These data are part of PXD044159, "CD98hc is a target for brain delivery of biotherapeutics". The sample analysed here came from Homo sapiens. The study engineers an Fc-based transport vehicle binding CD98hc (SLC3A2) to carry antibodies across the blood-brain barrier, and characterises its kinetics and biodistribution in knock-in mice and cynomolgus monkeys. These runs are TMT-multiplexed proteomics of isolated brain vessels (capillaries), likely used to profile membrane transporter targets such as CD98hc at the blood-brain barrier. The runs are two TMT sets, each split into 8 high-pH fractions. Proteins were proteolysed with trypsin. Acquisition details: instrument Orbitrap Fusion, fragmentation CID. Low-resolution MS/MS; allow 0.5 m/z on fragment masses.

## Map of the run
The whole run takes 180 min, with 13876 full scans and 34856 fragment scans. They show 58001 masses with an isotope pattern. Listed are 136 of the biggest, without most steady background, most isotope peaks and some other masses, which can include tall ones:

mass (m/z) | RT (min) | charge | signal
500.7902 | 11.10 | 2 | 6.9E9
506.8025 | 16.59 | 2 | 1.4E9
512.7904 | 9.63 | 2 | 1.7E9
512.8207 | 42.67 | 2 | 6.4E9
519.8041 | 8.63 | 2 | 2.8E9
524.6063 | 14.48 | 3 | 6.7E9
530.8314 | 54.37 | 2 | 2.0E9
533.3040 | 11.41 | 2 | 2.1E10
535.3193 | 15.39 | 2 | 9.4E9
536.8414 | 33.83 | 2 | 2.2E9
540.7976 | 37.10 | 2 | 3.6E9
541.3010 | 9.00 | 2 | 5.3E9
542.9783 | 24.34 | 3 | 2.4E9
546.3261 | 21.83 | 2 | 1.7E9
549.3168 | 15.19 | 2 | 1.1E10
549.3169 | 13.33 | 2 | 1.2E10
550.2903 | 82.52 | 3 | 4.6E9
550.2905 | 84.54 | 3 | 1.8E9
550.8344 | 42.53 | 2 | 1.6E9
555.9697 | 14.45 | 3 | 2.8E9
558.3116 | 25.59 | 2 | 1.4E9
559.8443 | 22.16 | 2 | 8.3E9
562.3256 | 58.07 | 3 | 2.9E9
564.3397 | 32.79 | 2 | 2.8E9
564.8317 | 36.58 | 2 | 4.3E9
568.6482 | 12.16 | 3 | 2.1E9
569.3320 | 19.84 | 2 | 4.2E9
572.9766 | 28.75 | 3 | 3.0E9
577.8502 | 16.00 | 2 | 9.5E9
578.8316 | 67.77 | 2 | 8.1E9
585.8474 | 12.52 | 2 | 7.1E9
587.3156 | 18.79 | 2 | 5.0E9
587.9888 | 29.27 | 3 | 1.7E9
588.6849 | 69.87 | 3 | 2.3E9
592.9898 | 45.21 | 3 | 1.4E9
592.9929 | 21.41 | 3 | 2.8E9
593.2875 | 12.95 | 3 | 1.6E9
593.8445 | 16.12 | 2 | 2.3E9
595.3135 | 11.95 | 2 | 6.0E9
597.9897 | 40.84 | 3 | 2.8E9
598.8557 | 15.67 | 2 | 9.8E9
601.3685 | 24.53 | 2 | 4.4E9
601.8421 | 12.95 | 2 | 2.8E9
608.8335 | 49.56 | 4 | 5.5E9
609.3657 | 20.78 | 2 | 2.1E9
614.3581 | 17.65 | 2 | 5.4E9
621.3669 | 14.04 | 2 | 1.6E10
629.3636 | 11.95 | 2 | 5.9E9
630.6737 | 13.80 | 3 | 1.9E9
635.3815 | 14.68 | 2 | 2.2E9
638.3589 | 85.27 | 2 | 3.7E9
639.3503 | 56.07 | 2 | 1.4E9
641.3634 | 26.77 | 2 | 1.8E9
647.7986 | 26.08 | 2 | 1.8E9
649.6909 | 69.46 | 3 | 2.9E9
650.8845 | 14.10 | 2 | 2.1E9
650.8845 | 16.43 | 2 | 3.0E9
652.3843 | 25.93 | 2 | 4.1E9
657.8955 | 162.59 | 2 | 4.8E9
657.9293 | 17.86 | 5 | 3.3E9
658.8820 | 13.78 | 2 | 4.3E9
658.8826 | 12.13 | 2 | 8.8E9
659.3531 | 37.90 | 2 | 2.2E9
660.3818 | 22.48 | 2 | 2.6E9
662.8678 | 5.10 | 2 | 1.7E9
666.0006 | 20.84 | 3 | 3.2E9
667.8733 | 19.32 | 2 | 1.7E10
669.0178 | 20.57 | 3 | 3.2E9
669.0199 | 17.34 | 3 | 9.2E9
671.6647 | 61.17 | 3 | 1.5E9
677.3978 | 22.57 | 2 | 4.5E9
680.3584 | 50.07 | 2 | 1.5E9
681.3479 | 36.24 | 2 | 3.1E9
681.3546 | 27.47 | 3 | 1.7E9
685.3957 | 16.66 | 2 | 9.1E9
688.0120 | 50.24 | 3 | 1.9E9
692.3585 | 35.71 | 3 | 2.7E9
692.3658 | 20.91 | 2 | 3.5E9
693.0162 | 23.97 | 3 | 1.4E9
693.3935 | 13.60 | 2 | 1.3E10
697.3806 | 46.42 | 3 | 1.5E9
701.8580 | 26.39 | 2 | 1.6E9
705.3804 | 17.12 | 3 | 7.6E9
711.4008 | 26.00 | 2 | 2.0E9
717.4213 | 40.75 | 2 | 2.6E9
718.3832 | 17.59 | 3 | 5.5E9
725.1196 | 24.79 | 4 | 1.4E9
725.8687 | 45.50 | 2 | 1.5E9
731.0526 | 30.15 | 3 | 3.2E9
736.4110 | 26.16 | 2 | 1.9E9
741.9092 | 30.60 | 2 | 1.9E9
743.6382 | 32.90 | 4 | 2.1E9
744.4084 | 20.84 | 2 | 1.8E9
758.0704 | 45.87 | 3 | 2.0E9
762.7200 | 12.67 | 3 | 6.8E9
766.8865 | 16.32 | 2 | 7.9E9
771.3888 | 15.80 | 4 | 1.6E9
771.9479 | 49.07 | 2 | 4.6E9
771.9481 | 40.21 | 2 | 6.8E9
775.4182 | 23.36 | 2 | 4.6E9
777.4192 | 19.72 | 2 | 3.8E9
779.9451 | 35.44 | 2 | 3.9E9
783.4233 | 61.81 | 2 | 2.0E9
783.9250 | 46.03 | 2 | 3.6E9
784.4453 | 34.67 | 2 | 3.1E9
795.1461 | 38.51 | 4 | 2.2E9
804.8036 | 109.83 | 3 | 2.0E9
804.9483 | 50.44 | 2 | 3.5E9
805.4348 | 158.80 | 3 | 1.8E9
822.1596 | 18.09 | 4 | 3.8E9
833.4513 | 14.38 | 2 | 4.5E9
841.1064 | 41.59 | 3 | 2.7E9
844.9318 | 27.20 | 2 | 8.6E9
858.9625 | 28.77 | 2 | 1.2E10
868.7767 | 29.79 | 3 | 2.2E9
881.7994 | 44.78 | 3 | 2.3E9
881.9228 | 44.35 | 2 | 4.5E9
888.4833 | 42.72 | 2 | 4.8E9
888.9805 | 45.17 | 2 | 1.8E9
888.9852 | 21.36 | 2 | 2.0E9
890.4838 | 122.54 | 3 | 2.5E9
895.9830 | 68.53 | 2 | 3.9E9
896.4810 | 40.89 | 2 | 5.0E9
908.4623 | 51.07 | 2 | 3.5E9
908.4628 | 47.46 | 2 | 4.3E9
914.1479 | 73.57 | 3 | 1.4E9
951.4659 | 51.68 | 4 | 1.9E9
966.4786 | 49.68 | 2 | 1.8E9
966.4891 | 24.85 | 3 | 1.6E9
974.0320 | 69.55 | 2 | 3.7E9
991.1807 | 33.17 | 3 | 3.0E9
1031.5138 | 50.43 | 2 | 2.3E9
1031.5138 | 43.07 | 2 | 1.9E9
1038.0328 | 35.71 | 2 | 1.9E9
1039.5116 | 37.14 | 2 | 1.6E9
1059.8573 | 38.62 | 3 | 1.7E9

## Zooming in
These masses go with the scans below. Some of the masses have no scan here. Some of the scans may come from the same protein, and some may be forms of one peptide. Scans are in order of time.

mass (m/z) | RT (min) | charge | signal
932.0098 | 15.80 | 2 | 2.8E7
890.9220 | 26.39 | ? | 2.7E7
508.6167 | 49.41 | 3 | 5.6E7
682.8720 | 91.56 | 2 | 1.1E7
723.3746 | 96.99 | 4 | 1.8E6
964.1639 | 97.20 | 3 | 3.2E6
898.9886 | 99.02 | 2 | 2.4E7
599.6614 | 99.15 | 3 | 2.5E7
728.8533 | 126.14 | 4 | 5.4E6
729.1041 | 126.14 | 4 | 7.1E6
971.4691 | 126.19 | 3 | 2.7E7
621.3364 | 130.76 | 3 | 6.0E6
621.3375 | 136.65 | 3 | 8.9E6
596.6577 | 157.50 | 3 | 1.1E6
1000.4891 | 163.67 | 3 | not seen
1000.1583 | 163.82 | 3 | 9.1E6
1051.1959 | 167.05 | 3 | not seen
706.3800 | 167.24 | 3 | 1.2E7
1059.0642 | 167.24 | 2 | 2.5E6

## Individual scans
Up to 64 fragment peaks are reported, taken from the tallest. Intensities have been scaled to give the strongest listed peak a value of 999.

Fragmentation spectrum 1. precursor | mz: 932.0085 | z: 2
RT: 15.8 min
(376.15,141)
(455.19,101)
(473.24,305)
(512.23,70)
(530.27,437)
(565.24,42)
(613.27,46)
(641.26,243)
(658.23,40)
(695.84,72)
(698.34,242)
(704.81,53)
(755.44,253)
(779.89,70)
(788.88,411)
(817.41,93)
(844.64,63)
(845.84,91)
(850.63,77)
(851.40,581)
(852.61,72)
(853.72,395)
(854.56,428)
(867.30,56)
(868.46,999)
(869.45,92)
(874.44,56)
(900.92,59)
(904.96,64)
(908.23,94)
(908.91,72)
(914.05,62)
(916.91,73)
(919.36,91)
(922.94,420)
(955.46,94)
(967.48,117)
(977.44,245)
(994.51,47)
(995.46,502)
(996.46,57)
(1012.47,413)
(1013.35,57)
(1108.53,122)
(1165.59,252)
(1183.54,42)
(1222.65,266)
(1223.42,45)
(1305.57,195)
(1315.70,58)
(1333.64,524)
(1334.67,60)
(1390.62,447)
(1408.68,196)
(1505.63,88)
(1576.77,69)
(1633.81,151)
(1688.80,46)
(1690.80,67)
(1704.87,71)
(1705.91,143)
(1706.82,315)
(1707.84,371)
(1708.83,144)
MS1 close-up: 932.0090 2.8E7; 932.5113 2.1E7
Top candidate: (tmt)-GPAQRESVGLVSMFR
Conf.: very low
Other contenders: none found
Source protein: Piwi-like protein 2 (PIWIL2, Q8TC59), if the peptide is right
Peaks accounted for: 908.23 y(8), 995.46 y(9), 641.26 y(11)^2, 1408.68 y(12), 704.81 y(12)^2, 1576.77 y(14), 788.88 y(14)^2, 455.19 b(3), 868.46 b(6), 955.46 b(7), 1688.80 b(14), 977.44 y(9)-H2O, 695.84 y(12)-H2O^2, 779.89 y(14)-H2O^2, 565.24 b(4)-H2O, 850.63 b(6)-H2O, 851.40 b(6)-NH3, 1305.57 b(11)-H2O, 922.94 prec-H2O^2, 869.45 b(6) 13C, 996.46 y(9) 13C

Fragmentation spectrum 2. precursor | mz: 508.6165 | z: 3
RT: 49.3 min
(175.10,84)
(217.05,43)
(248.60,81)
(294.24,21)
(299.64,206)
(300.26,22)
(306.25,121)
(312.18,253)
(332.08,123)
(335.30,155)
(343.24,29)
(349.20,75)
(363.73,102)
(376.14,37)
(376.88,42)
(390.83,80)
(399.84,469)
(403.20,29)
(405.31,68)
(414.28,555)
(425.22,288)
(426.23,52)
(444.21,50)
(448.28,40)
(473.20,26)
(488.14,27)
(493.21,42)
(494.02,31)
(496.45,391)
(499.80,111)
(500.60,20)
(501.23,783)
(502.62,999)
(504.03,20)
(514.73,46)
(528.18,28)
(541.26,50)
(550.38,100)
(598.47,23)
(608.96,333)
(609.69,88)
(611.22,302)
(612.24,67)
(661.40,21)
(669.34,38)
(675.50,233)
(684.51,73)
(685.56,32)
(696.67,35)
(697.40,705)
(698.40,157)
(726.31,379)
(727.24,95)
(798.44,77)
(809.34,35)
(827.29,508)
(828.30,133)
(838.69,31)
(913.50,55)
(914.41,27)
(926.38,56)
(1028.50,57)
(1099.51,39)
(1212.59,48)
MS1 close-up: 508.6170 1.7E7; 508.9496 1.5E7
Top candidate: (tmt)-LTGPVTDDALHR
Conf.: high
Other contenders: none found
Source protein: Ras-interacting protein 1 (RASIP1, Q5U651)
Peaks accounted for: 175.10 y(1), 312.18 y(2), 425.22 y(3), 496.45 y(4), 248.60 y(4)^2, 611.22 y(5), 306.25 y(5)^2, 726.31 y(6), 363.73 y(6)^2, 827.29 y(7), 414.28 y(7)^2, 926.38 y(8), 343.24 b(1), 444.21 b(2), 501.23 b(3), 299.64 b(4)^2, 697.40 b(5), 798.44 b(6), 399.84 b(6)^2, 913.50 b(7), 1028.50 b(8), 514.73 b(8)^2, 1099.51 b(9), 550.38 b(9)^2, 1212.59 b(10), 675.50 b(11)^2, 809.34 y(7)-H2O, 390.83 b(6)-H2O^2, 448.28 b(7)-H2O^2, 473.20 a(3), 502.62 prec-H2O^3, 612.24 y(5) 13C, 698.40 b(5) 13C, 727.24 y(6) 13C, 828.30 y(7) 13C, 914.41 b(7) 13C

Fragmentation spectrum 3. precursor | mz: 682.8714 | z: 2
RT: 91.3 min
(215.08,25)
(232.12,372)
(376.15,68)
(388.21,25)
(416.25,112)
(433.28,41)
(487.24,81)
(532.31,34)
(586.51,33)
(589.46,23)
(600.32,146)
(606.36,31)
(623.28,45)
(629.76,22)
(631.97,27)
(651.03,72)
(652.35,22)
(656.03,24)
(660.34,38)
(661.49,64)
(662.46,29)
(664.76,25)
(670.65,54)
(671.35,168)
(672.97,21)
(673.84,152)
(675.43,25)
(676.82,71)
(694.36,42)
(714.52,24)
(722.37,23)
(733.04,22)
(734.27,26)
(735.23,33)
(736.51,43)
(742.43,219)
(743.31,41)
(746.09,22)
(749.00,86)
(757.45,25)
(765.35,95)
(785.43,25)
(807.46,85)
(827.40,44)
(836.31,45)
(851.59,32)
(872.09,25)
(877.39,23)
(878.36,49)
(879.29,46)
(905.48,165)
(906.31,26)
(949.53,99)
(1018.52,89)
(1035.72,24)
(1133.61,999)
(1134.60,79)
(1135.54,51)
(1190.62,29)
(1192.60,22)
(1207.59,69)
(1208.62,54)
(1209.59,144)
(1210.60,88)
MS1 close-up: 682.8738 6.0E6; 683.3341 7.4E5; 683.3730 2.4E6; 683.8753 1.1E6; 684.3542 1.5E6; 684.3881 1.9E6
Top candidate: (tmt)-GEALAAYLDGR
Conf.: high
Other contenders: none found
Source protein: Ras-interacting protein 1 (RASIP1, Q5U651)
Peaks accounted for: 232.12 y(2), 623.28 y(5), 694.36 y(6), 765.35 y(7), 878.36 y(8), 949.53 y(9), 416.25 b(2), 487.24 b(3), 600.32 b(4), 671.35 b(5), 742.43 b(6), 905.48 b(7), 1018.52 b(8), 1133.61 b(9), 1190.62 b(10), 215.08 y(2)-NH3, 606.36 y(5)-NH3, 388.21 a(2), 673.84 prec-H2O^2, 743.31 b(6) 13C, 906.31 b(7) 13C, 1134.60 b(9) 13C

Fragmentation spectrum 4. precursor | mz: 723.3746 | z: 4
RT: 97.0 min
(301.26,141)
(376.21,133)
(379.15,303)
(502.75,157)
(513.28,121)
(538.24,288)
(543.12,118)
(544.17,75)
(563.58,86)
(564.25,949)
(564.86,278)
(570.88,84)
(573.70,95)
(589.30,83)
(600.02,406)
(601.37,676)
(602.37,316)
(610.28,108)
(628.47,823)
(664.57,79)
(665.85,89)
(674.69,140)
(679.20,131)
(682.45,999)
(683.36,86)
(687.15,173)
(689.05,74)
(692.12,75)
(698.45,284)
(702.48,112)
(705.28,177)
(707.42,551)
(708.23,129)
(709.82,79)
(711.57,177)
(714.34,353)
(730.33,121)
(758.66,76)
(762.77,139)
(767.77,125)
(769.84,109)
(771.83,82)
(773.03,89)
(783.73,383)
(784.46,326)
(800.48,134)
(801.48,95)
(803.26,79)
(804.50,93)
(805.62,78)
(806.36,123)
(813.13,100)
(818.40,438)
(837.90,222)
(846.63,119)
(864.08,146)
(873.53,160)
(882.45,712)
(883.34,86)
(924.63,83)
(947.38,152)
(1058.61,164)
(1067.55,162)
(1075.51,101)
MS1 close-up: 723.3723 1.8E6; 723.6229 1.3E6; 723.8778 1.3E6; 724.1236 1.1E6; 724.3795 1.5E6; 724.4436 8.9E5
Top candidate: (tmt)-LEQEAFGAADSEGTGAPSWRPQK(tmt)
Conf.: high
Other contenders: none found
Source protein: Ras-interacting protein 1 (RASIP1, Q5U651)
Peaks accounted for: 376.21 y(1), 601.37 y(3), 379.15 y(4)^2, 564.25 y(7)^2, 628.47 y(9)^2, 707.42 y(11)^2, 771.83 y(12)^2, 800.48 b(5), 947.38 b(6), 1075.51 b(8), 674.69 b(11)^2, 767.77 b(13)^2, 818.40 b(14)^2, 882.45 b(16)^2, 1067.55 b(19)^2, 665.85 b(11)-H2O^2, 602.37 y(3) 13C

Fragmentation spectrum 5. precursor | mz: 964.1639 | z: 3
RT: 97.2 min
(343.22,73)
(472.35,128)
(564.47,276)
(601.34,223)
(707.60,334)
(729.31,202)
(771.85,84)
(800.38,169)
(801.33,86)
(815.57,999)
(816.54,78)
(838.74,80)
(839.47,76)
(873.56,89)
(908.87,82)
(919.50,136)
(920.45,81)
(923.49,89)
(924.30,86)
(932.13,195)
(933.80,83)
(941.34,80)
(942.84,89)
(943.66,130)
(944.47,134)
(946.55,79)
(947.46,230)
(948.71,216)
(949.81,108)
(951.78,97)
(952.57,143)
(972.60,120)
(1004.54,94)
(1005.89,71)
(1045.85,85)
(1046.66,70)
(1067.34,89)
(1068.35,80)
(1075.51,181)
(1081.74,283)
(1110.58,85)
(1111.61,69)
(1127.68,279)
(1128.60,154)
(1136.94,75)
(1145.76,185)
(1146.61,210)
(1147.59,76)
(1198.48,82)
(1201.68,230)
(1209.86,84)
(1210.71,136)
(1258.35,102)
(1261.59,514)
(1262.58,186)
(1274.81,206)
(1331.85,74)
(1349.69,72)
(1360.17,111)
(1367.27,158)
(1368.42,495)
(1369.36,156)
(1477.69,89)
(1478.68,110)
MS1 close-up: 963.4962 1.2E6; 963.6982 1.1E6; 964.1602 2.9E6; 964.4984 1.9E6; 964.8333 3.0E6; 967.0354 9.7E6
The same neutral mass as scan 4, at another charge and at about the same time. Shared peaks include that scan's b(5), b(6), b(8), b(19)^2, y(3), y(7)^2, y(11)^2 and y(12)^2.
Top candidate: (tmt)-LEQEAFGAADSEGTGAPSWRPQK(tmt)
Conf.: high
Other contenders: none found
Source protein: Ras-interacting protein 1 (RASIP1, Q5U651)
Peaks accounted for: 601.34 y(3), 1127.68 y(7), 564.47 y(7)^2, 707.60 y(11)^2, 771.85 y(12)^2, 815.57 y(13)^2, 908.87 y(15)^2, 944.47 y(16)^2, 972.60 y(17)^2, 1045.85 y(18)^2, 1081.74 y(19)^2, 1274.81 y(22)^2, 343.22 b(1), 729.31 b(4), 800.38 b(5), 947.46 b(6), 1004.54 b(7), 1075.51 b(8), 1261.59 b(10), 1477.69 b(12), 1067.34 b(19)^2, 1145.76 b(20)^2, 1258.35 b(22)^2, 1110.58 y(7)-NH3, 919.50 a(6), 472.35 b(2) or y(5)^2, 801.33 b(5) 13C, 1111.61 y(7)-NH3 13C, 1128.60 y(7) 13C, 1262.58 b(10) 13C

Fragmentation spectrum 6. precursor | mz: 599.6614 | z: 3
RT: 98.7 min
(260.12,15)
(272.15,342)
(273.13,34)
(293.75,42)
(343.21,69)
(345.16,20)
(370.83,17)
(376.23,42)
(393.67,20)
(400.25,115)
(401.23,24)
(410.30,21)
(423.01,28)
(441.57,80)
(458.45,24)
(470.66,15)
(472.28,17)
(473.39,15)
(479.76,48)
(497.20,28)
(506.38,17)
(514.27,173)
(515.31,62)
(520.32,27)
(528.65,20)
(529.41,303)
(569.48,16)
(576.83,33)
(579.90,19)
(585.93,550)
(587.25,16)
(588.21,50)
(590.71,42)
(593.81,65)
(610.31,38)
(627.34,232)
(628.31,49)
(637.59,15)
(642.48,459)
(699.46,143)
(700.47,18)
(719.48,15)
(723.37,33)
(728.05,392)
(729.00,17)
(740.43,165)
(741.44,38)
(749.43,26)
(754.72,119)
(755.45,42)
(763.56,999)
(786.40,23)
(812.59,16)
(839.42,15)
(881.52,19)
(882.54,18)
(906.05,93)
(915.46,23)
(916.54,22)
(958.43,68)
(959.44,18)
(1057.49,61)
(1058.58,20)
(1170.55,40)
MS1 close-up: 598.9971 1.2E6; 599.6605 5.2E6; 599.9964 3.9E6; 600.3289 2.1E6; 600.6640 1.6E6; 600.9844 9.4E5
Top candidate: (tmt)-DPSGLSGDVLINGAPR
Conf.: high
Other contenders: none found
Source protein: Broad substrate specificity ATP-binding cassette transporter ABCG2 (ABCG2, Q9UNQ0)
Peaks accounted for: 272.15 y(2), 343.21 y(3), 400.25 y(4), 514.27 y(5), 627.34 y(6), 740.43 y(7), 786.40 b(6), 958.43 b(8), 479.76 b(8)^2, 1057.49 b(9), 529.41 b(9)^2, 1170.55 b(10), 585.93 b(10)^2, 642.48 b(11)^2, 728.05 b(13)^2, 763.56 b(14)^2, 610.31 y(6)-NH3, 723.37 y(7)-NH3, 520.32 b(9)-H2O^2, 576.83 b(10)-H2O^2, 754.72 b(14)-H2O^2, 699.46 b(5) or b(12)^2, 401.23 y(4) 13C, 515.31 y(5) 13C, 628.31 y(6) 13C, 741.44 y(7) 13C, 959.44 b(8) 13C, 1058.58 b(9) 13C

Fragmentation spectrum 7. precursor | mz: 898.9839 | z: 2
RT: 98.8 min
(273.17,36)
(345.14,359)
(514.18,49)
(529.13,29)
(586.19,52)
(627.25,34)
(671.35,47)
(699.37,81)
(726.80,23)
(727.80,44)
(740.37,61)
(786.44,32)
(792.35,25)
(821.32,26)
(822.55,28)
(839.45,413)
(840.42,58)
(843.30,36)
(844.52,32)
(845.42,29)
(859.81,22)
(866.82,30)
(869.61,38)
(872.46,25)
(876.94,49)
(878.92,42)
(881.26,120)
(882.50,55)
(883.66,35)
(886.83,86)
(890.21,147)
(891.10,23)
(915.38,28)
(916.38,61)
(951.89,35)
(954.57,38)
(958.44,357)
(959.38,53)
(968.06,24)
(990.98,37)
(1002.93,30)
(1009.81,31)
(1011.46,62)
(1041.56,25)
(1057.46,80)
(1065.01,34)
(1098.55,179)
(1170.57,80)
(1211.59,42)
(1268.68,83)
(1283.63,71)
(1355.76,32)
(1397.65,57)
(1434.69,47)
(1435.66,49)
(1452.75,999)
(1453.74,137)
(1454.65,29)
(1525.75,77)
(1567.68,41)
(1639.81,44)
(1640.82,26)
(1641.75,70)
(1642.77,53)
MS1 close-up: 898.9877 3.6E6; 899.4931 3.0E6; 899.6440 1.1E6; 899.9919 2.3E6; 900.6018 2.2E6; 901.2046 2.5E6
Same neutral mass as scan 6, in a different charge state and at about the same time. Shared peaks include that scan's b(6), b(8), b(9), b(10), y(5), y(6) and y(7).
Top candidate: (tmt)-DPSGLSGDVLINGAPR
Conf.: high
Other contenders: none found
Source protein: Broad substrate specificity ATP-binding cassette transporter ABCG2 (ABCG2, Q9UNQ0)
Peaks accounted for: 514.18 y(5), 627.25 y(6), 740.37 y(7), 839.45 y(8), 954.57 y(9), 1011.46 y(10), 1098.55 y(11), 1211.59 y(12), 1268.68 y(13), 1355.76 y(14), 1452.75 y(15), 726.80 y(15)^2, 345.14 b(1), 529.13 b(3), 586.19 b(4), 699.37 b(5), 786.44 b(6), 843.30 b(7), 958.44 b(8), 1057.46 b(9), 1170.57 b(10), 1283.63 b(11), 1397.65 b(12), 1525.75 b(14), 1434.69 y(15)-H2O, 1435.66 y(15)-NH3, 671.35 a(5), 890.21 prec-H2O^2, 840.42 y(8) 13C, 959.38 b(8) 13C, 1453.74 y(15) 13C

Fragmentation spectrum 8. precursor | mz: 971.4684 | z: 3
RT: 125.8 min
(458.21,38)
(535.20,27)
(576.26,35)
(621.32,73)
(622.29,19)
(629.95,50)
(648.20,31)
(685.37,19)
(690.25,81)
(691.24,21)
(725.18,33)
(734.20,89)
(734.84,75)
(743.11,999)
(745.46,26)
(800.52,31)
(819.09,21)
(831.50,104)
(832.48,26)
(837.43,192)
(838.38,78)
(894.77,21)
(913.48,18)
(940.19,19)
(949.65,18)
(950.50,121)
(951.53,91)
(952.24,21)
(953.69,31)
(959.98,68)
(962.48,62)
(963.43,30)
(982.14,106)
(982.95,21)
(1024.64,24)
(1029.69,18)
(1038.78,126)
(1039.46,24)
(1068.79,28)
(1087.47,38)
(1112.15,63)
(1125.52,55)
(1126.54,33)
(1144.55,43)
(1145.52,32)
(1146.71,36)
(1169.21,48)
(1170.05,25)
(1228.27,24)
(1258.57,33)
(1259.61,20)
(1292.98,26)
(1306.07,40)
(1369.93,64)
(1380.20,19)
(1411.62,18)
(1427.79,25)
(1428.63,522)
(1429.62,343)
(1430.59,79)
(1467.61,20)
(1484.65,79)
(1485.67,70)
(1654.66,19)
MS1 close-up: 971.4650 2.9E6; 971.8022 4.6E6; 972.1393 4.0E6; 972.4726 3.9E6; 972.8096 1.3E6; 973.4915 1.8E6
Top candidate: (tmt)-VEYPIMYSTDPENGHIFNC(cam)IQR
Conf.: high
Other contenders: none found
Source protein: Glutathione S-transferase 3, mitochondrial (MGST3, O14880)
Peaks accounted for: 576.26 y(4), 690.25 y(5), 837.43 y(6), 950.50 y(7), 1087.47 y(8), 1144.55 y(9), 1258.57 y(10), 629.95 y(10)^2, 1484.65 y(12), 743.11 y(12)^2, 800.52 y(13)^2, 1146.71 y(19)^2, 1228.27 y(20)^2, 458.21 b(2), 621.32 b(3), 831.50 b(5), 962.48 b(6), 1125.52 b(7), 1428.63 b(10), 1654.66 b(12), 982.14 b(15)^2, 1038.78 b(16)^2, 1112.15 b(17)^2, 1169.21 b(18)^2, 734.20 y(12)-H2O^2 or y(12)-NH3^2, 622.29 b(3) 13C, 691.24 y(5) 13C, 832.48 b(5) 13C, 838.38 y(6) 13C, 951.53 y(7) 13C, 963.43 b(6) 13C, 1145.52 y(9) 13C, 1259.61 y(10) 13C, 1429.62 b(10) 13C, 1485.67 y(12) 13C

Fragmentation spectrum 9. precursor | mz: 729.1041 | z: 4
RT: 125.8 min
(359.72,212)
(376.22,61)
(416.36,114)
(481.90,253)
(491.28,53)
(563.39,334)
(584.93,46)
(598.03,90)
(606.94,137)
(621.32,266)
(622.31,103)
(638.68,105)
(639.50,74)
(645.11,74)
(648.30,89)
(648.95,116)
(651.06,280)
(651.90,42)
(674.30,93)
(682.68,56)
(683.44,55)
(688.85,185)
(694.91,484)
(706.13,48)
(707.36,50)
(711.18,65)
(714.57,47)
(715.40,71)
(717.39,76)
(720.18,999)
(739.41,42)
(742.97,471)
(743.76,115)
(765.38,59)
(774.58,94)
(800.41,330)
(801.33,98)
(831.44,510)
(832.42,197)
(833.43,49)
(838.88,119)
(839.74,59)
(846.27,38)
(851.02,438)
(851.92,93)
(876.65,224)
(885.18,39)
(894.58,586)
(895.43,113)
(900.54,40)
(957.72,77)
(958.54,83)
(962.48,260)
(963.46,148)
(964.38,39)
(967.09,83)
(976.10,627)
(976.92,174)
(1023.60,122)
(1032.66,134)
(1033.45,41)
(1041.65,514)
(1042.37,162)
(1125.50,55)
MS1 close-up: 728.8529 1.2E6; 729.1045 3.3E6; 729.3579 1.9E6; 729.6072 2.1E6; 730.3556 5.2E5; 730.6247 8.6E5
Top candidate: (tmt)-VEYPIMYSTDPENGHIFNC(cam)IQR isolated at M+1
Conf.: fairly high
Other contenders: none found
Source protein: Glutathione S-transferase 3, mitochondrial (MGST3, O14880)
Peaks accounted for: 416.36 y(3), 742.97 y(12)^2, 800.41 y(13)^2, 851.02 y(14)^2, 894.58 y(15)^2, 976.10 y(16)^2, 651.06 y(16)^3, 1041.65 y(17)^2, 621.32 b(3), 831.44 b(5), 962.48 b(6), 481.90 b(6)^2, 1125.50 b(7), 563.39 b(7)^2, 606.94 b(8)^2, 967.09 y(16)-H2O^2, 1032.66 y(17)-H2O^2, 622.31 b(3) 13C, 832.42 b(5) 13C, 963.46 b(6) 13C

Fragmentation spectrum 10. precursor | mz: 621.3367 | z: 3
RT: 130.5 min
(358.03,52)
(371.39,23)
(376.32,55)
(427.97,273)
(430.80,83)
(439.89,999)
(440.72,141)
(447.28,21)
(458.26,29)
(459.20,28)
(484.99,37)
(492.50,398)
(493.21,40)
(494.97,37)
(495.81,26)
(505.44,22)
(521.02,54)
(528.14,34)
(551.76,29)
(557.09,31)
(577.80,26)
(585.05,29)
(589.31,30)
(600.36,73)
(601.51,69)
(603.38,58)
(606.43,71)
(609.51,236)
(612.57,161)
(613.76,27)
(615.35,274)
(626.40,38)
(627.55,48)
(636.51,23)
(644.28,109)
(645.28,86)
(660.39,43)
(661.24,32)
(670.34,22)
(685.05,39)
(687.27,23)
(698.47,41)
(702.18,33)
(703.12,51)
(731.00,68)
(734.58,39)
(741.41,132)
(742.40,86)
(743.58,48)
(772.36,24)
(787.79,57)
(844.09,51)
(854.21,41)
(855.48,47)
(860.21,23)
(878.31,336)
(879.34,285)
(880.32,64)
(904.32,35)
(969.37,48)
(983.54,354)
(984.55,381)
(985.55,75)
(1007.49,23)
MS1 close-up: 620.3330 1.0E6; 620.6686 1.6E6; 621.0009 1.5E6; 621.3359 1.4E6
Top candidate: (tmt)-NTQAPLELMAEFLR
Conf.: very low
Other contenders: (tmt)-AILVDLEPGTM(ox)DSVR isolated at M+1 (very low)
Different peptides fit this precursor.
Source protein: Glutamate-rich protein 2 (ERICH2, A1L162), if the peptide is right
Fragments explained for the first candidate: 439.89 y(7)^2, 644.28 b(4), 741.41 b(5), 983.54 b(7), 492.50 b(7)^2, 615.35 prec-H2O^3

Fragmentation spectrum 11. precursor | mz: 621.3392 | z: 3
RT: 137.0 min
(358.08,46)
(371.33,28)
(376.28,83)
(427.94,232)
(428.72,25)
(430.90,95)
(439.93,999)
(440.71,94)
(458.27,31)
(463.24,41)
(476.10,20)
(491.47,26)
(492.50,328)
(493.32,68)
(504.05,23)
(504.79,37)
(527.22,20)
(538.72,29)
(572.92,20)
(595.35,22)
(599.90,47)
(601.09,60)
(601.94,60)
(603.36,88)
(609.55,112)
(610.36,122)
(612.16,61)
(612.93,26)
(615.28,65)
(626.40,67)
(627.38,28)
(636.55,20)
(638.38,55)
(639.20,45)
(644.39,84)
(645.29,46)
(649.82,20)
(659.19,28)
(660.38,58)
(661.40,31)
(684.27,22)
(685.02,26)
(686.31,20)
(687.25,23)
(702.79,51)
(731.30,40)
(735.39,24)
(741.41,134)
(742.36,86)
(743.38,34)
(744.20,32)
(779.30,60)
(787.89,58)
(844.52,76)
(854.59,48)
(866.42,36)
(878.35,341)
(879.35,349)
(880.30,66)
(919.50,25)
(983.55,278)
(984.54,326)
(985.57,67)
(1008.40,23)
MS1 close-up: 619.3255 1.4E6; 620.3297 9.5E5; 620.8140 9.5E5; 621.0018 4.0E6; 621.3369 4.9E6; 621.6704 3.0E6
Top candidate: (tmt)-NTQAPLELMAEFLR
Conf.: fairly high
Other contenders: none found
Source protein: Glutamate-rich protein 2 (ERICH2, A1L162)
Peaks accounted for: 879.35 y(7), 439.93 y(7)^2, 1008.40 y(8), 504.79 y(8)^2, 644.39 b(4), 741.41 b(5), 854.59 b(6), 427.94 b(6)^2, 983.55 b(7), 492.50 b(7)^2, 626.40 b(4)-H2O, 880.30 y(7) 13C

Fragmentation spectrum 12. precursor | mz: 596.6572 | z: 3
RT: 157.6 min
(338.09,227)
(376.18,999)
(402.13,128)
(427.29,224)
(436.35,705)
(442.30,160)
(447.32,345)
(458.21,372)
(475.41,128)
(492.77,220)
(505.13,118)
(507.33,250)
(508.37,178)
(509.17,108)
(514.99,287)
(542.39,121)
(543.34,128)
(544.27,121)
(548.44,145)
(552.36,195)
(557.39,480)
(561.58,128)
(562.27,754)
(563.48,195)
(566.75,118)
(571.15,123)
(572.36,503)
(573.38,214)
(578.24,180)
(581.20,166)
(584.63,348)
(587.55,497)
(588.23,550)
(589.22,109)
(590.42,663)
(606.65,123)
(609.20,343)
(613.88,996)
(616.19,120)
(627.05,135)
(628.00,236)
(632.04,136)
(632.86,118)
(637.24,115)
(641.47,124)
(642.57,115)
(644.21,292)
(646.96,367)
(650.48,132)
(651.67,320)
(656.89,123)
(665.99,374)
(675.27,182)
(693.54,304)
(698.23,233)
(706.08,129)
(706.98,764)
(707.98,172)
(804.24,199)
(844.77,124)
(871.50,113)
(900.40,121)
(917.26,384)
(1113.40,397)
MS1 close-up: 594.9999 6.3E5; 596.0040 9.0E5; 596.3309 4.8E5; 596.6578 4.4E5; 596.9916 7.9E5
Top candidate: NTLEWC(cam)LPVIDAK(tmt)
Conf.: high
Other contenders: none found
Source protein: Coatomer subunit delta (ARCN1, P48444)
Peaks accounted for: 376.18 y(1), 447.32 y(2), 562.27 y(3), 675.27 y(4), 871.50 y(6), 436.35 y(6)^2, 492.77 y(7)^2, 665.99 y(9)^2, 458.21 b(4), 644.21 b(5), 804.24 b(6), 917.26 b(7), 1113.40 b(9), 557.39 b(9)^2, 613.88 b(10)^2, 706.98 b(12)^2

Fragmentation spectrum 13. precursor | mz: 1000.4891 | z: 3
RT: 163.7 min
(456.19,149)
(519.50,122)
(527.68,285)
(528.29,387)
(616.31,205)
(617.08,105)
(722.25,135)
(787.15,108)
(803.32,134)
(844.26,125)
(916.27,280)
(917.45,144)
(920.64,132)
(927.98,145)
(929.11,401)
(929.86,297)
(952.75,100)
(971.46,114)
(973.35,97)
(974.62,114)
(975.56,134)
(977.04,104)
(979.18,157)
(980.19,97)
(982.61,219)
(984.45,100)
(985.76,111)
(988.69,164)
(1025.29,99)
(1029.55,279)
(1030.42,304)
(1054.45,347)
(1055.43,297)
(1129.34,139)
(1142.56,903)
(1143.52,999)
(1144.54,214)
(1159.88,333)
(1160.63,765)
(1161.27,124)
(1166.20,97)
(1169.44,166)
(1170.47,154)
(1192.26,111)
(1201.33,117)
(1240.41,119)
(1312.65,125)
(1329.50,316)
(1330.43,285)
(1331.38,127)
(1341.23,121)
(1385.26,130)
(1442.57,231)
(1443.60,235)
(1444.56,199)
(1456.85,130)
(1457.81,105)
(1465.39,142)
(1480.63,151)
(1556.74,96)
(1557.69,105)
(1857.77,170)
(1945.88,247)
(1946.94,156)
Top candidate: (tmt)-GIEEEEILPGFILC(cam)DPNN(deam)LC(cam)HSGR
Conf.: very low
Other contenders: (tmt)-GIEEEEILPGFILC(cam)DPN(deam)NLC(cam)HSGR (very low)
The site of the modification is ambiguous.
Source protein: Eukaryotic peptide chain release factor GTP-binding subunit ERF3A (GSPT1, P15170), if the peptide is right
Fragments explained for the first candidate: 456.19 y(4), 616.31 y(5), 844.26 y(7), 1055.43 y(9), 528.29 y(9)^2, 1170.47 y(10), 1330.43 y(11), 1443.60 y(12), 722.25 y(12)^2, 1857.77 y(16), 929.11 y(16)^2, 985.76 y(17)^2, 916.27 b(6), 1029.55 b(7), 1142.56 b(8), 973.35 b(15)^2, 1341.23 b(21)^2, 977.04 y(17)-H2O^2, 1556.74 y(13) or b(12), 917.45 b(6) 13C, 1331.38 y(11) 13C, 1444.56 y(12) 13C

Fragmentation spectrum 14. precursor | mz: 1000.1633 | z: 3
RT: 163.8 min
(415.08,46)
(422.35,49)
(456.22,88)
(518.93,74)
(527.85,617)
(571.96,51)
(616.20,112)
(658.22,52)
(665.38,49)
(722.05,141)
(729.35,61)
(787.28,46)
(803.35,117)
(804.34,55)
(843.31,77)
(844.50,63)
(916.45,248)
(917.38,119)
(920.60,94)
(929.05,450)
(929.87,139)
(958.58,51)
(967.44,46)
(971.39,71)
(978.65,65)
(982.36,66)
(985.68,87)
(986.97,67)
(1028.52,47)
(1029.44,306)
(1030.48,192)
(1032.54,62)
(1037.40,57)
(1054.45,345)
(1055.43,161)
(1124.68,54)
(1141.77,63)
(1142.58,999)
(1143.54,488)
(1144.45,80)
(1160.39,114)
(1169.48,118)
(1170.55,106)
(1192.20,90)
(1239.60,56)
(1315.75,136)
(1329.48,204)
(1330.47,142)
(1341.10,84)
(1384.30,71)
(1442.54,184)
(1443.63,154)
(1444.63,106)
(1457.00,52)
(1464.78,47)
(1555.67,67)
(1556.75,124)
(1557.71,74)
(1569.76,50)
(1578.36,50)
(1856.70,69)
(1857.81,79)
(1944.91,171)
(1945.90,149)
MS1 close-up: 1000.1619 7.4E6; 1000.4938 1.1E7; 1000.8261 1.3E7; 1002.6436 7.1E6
Top candidate: (tmt)-GIEEEEILPGFILC(cam)DPNNLC(cam)HSGR
Conf.: high
Other contenders: none found
Source protein: Eukaryotic peptide chain release factor GTP-binding subunit ERF3A (GSPT1, P15170)
Peaks accounted for: 456.22 y(4), 616.20 y(5), 729.35 y(6), 843.31 y(7), 422.35 y(7)^2, 1054.45 y(9), 527.85 y(9)^2, 1169.48 y(10), 1329.48 y(11), 665.38 y(11)^2, 1442.54 y(12), 722.05 y(12)^2, 1555.67 y(13), 1856.70 y(16), 929.05 y(16)^2, 985.68 y(17)^2, 658.22 b(4), 787.28 b(5), 916.45 b(6), 1029.44 b(7), 1142.58 b(8), 1239.60 b(9), 1556.75 b(12), 1944.91 b(15), 1192.20 b(19)^2, 1341.10 b(21)^2, 1384.30 b(22)^2, 1037.40 y(9)-NH3, 1124.68 b(8)-H2O, 917.38 b(6) 13C, 1030.48 b(7) 13C, 1055.43 y(9) 13C, 1143.54 b(8) 13C, 1170.55 y(10) 13C, 1330.47 y(11) 13C, 1557.71 b(12) 13C, 1857.81 y(16) 13C, 1945.90 b(15) 13C

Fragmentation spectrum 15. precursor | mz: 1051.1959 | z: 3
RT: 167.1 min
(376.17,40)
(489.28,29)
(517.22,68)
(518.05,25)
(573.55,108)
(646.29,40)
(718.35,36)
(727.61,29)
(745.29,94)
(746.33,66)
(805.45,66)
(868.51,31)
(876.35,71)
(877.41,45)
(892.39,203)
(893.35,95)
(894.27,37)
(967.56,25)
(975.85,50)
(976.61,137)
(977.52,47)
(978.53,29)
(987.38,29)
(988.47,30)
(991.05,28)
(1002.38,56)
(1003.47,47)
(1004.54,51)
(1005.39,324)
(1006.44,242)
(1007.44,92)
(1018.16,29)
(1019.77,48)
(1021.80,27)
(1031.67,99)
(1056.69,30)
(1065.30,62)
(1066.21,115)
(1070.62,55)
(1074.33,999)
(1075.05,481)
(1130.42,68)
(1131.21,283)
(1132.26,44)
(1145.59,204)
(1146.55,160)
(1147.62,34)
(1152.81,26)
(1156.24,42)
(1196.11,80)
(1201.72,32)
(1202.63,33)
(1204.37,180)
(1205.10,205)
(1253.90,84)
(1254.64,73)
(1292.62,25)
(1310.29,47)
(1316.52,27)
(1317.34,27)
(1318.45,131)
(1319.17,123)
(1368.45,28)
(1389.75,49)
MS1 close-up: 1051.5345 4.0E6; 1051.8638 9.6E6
Top candidate: (ac)-SSSNVEVFIPVSQGNTNGFPATASNDLK(tmt)
Conf.: high
Other contenders: none found
Source protein: Broad substrate specificity ATP-binding cassette transporter ABCG2 (ABCG2, Q9UNQ0)
Peaks accounted for: 376.17 y(1), 718.35 y(4), 805.45 y(5), 1145.59 y(9), 573.55 y(9)^2, 1292.62 y(10), 868.51 y(15)^2, 975.85 y(17)^2, 1074.33 y(19)^2, 1204.37 y(21)^2, 1253.90 y(22)^2, 1318.45 y(23)^2, 517.22 b(5), 646.29 b(6), 745.29 b(7), 892.39 b(8), 1005.39 b(9), 1201.72 b(11), 987.38 b(9)-H2O, 988.47 b(9)-NH3, 518.05 b(5) 13C, 893.35 b(8) 13C, 1006.44 b(9) 13C, 1146.55 y(9) 13C

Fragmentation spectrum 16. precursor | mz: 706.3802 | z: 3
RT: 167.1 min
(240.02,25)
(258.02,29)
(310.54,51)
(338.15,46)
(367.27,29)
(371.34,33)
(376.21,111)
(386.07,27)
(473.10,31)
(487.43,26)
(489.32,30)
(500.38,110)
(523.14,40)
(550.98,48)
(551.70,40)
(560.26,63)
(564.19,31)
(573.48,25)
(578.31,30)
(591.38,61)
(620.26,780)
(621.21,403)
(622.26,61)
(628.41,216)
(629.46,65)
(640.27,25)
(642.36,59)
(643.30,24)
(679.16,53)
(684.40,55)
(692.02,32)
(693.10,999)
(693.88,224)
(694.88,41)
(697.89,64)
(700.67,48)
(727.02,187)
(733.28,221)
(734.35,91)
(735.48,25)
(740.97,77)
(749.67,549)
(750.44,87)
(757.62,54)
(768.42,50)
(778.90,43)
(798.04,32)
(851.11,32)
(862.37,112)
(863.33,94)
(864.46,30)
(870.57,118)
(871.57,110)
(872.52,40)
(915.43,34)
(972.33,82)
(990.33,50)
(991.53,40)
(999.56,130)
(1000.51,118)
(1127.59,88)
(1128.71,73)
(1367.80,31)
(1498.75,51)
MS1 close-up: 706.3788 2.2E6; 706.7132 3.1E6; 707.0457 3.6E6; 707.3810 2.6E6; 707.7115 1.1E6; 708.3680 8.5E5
Top candidate: (tmt)-LLWDLEQQELPANYR
Conf.: high
Other contenders: none found
Source protein: Ras-interacting protein 1 (RASIP1, Q5U651)
Peaks accounted for: 338.15 y(2), 523.14 y(4), 620.26 y(5), 733.28 y(6), 367.27 y(6)^2, 862.37 y(7), 990.33 y(8), 642.36 b(3), 870.57 b(5), 999.56 b(6), 500.38 b(6)^2, 1127.59 b(7), 564.19 b(7)^2, 628.41 b(8)^2, 693.10 b(9)^2, 749.67 b(10)^2, 798.04 b(11)^2, 972.33 b(14)^2, 621.21 y(5) 13C, 643.30 b(3) 13C, 734.35 y(6) 13C, 1128.71 b(7) 13C

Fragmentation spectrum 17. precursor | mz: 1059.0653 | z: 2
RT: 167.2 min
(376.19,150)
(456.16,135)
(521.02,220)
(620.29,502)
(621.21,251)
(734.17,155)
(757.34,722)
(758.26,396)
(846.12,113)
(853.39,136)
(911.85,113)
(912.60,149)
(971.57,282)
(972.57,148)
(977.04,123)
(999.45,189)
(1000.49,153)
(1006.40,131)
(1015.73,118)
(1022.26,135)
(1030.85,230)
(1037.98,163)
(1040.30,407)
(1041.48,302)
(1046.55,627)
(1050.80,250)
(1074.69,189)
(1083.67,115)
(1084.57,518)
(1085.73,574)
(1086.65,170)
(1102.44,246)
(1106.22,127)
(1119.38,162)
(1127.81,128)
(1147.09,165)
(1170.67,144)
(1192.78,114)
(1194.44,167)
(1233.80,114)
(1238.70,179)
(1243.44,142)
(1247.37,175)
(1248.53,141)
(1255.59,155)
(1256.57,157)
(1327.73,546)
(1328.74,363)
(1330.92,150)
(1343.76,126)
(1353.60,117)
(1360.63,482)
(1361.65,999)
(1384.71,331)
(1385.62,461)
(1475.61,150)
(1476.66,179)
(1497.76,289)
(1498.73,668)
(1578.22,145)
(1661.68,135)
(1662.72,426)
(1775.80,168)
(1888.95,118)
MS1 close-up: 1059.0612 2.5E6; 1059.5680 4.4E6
Top candidate: (tmt)-LLWDLEQQELPANYR
Conf.: high
Other contenders: none found
Source protein: Ras-interacting protein 1 (RASIP1, Q5U651)
Peaks accounted for: 620.29 y(5), 1360.63 y(11), 1475.61 y(12), 1661.68 y(13), 456.16 b(2), 757.34 b(4), 999.45 b(6), 1255.59 b(8), 1384.71 b(9), 1497.76 b(10), 1238.70 b(8)-NH3, 971.57 a(6), 621.21 y(5) 13C, 758.26 b(4) 13C, 1000.49 b(6) 13C

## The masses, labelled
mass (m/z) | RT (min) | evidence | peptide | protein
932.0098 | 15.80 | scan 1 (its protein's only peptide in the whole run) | (tmt)-GPAQRESVGLVSMFR (only a guess) | PIWIL2, if the peptide is right (rests on one peptide)
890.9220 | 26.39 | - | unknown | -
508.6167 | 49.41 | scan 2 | (tmt)-LTGPVTDDALHR | RASIP1
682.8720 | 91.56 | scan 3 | (tmt)-GEALAAYLDGR | RASIP1
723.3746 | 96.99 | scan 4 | (tmt)-LEQEAFGAADSEGTGAPSWRPQK(tmt) | RASIP1
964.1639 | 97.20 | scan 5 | (tmt)-LEQEAFGAADSEGTGAPSWRPQK(tmt) | RASIP1
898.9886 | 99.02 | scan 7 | (tmt)-DPSGLSGDVLINGAPR | ABCG2
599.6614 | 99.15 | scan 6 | (tmt)-DPSGLSGDVLINGAPR | ABCG2
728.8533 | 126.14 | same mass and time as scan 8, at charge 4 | (tmt)-VEYPIMYSTDPENGHIFNC(cam)IQR | MGST3
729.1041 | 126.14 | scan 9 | (tmt)-VEYPIMYSTDPENGHIFNC(cam)IQR isolated at M+1 | MGST3
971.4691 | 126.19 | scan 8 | (tmt)-VEYPIMYSTDPENGHIFNC(cam)IQR | MGST3
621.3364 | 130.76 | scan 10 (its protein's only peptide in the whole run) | (tmt)-NTQAPLELMAEFLR (only a guess) | ERICH2, if the peptide is right (rests on one peptide)
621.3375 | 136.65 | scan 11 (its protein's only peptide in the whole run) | (tmt)-NTQAPLELMAEFLR | ERICH2 (rests on one peptide)
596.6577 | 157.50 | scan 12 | NTLEWC(cam)LPVIDAK(tmt) | ARCN1
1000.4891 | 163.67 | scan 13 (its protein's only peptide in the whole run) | (tmt)-GIEEEEILPGFILC(cam)DPNN(deam)LC(cam)HSGR (only a guess) | GSPT1, if the peptide is right (rests on one peptide)
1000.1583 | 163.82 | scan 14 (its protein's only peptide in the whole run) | (tmt)-GIEEEEILPGFILC(cam)DPNNLC(cam)HSGR | GSPT1 (rests on one peptide)
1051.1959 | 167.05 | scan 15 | (ac)-SSSNVEVFIPVSQGNTNGFPATASNDLK(tmt) | ABCG2
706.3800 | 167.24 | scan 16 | (tmt)-LLWDLEQQELPANYR | RASIP1
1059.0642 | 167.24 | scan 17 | (tmt)-LLWDLEQQELPANYR | RASIP1

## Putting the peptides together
- Scans 2, 3, 4, 5, 16 and 17: 4 peptides of Ras-interacting protein 1 (RASIP1, Q5U651). These scans cover residues 263-285, 531-541, 921-932 and 940-954 of its 963 residues.
- Scans 6, 7 and 15: 2 peptides of Broad substrate specificity ATP-binding cassette transporter ABCG2 (ABCG2, Q9UNQ0). These scans cover residues 2-29 and 98-113 of its 655 residues.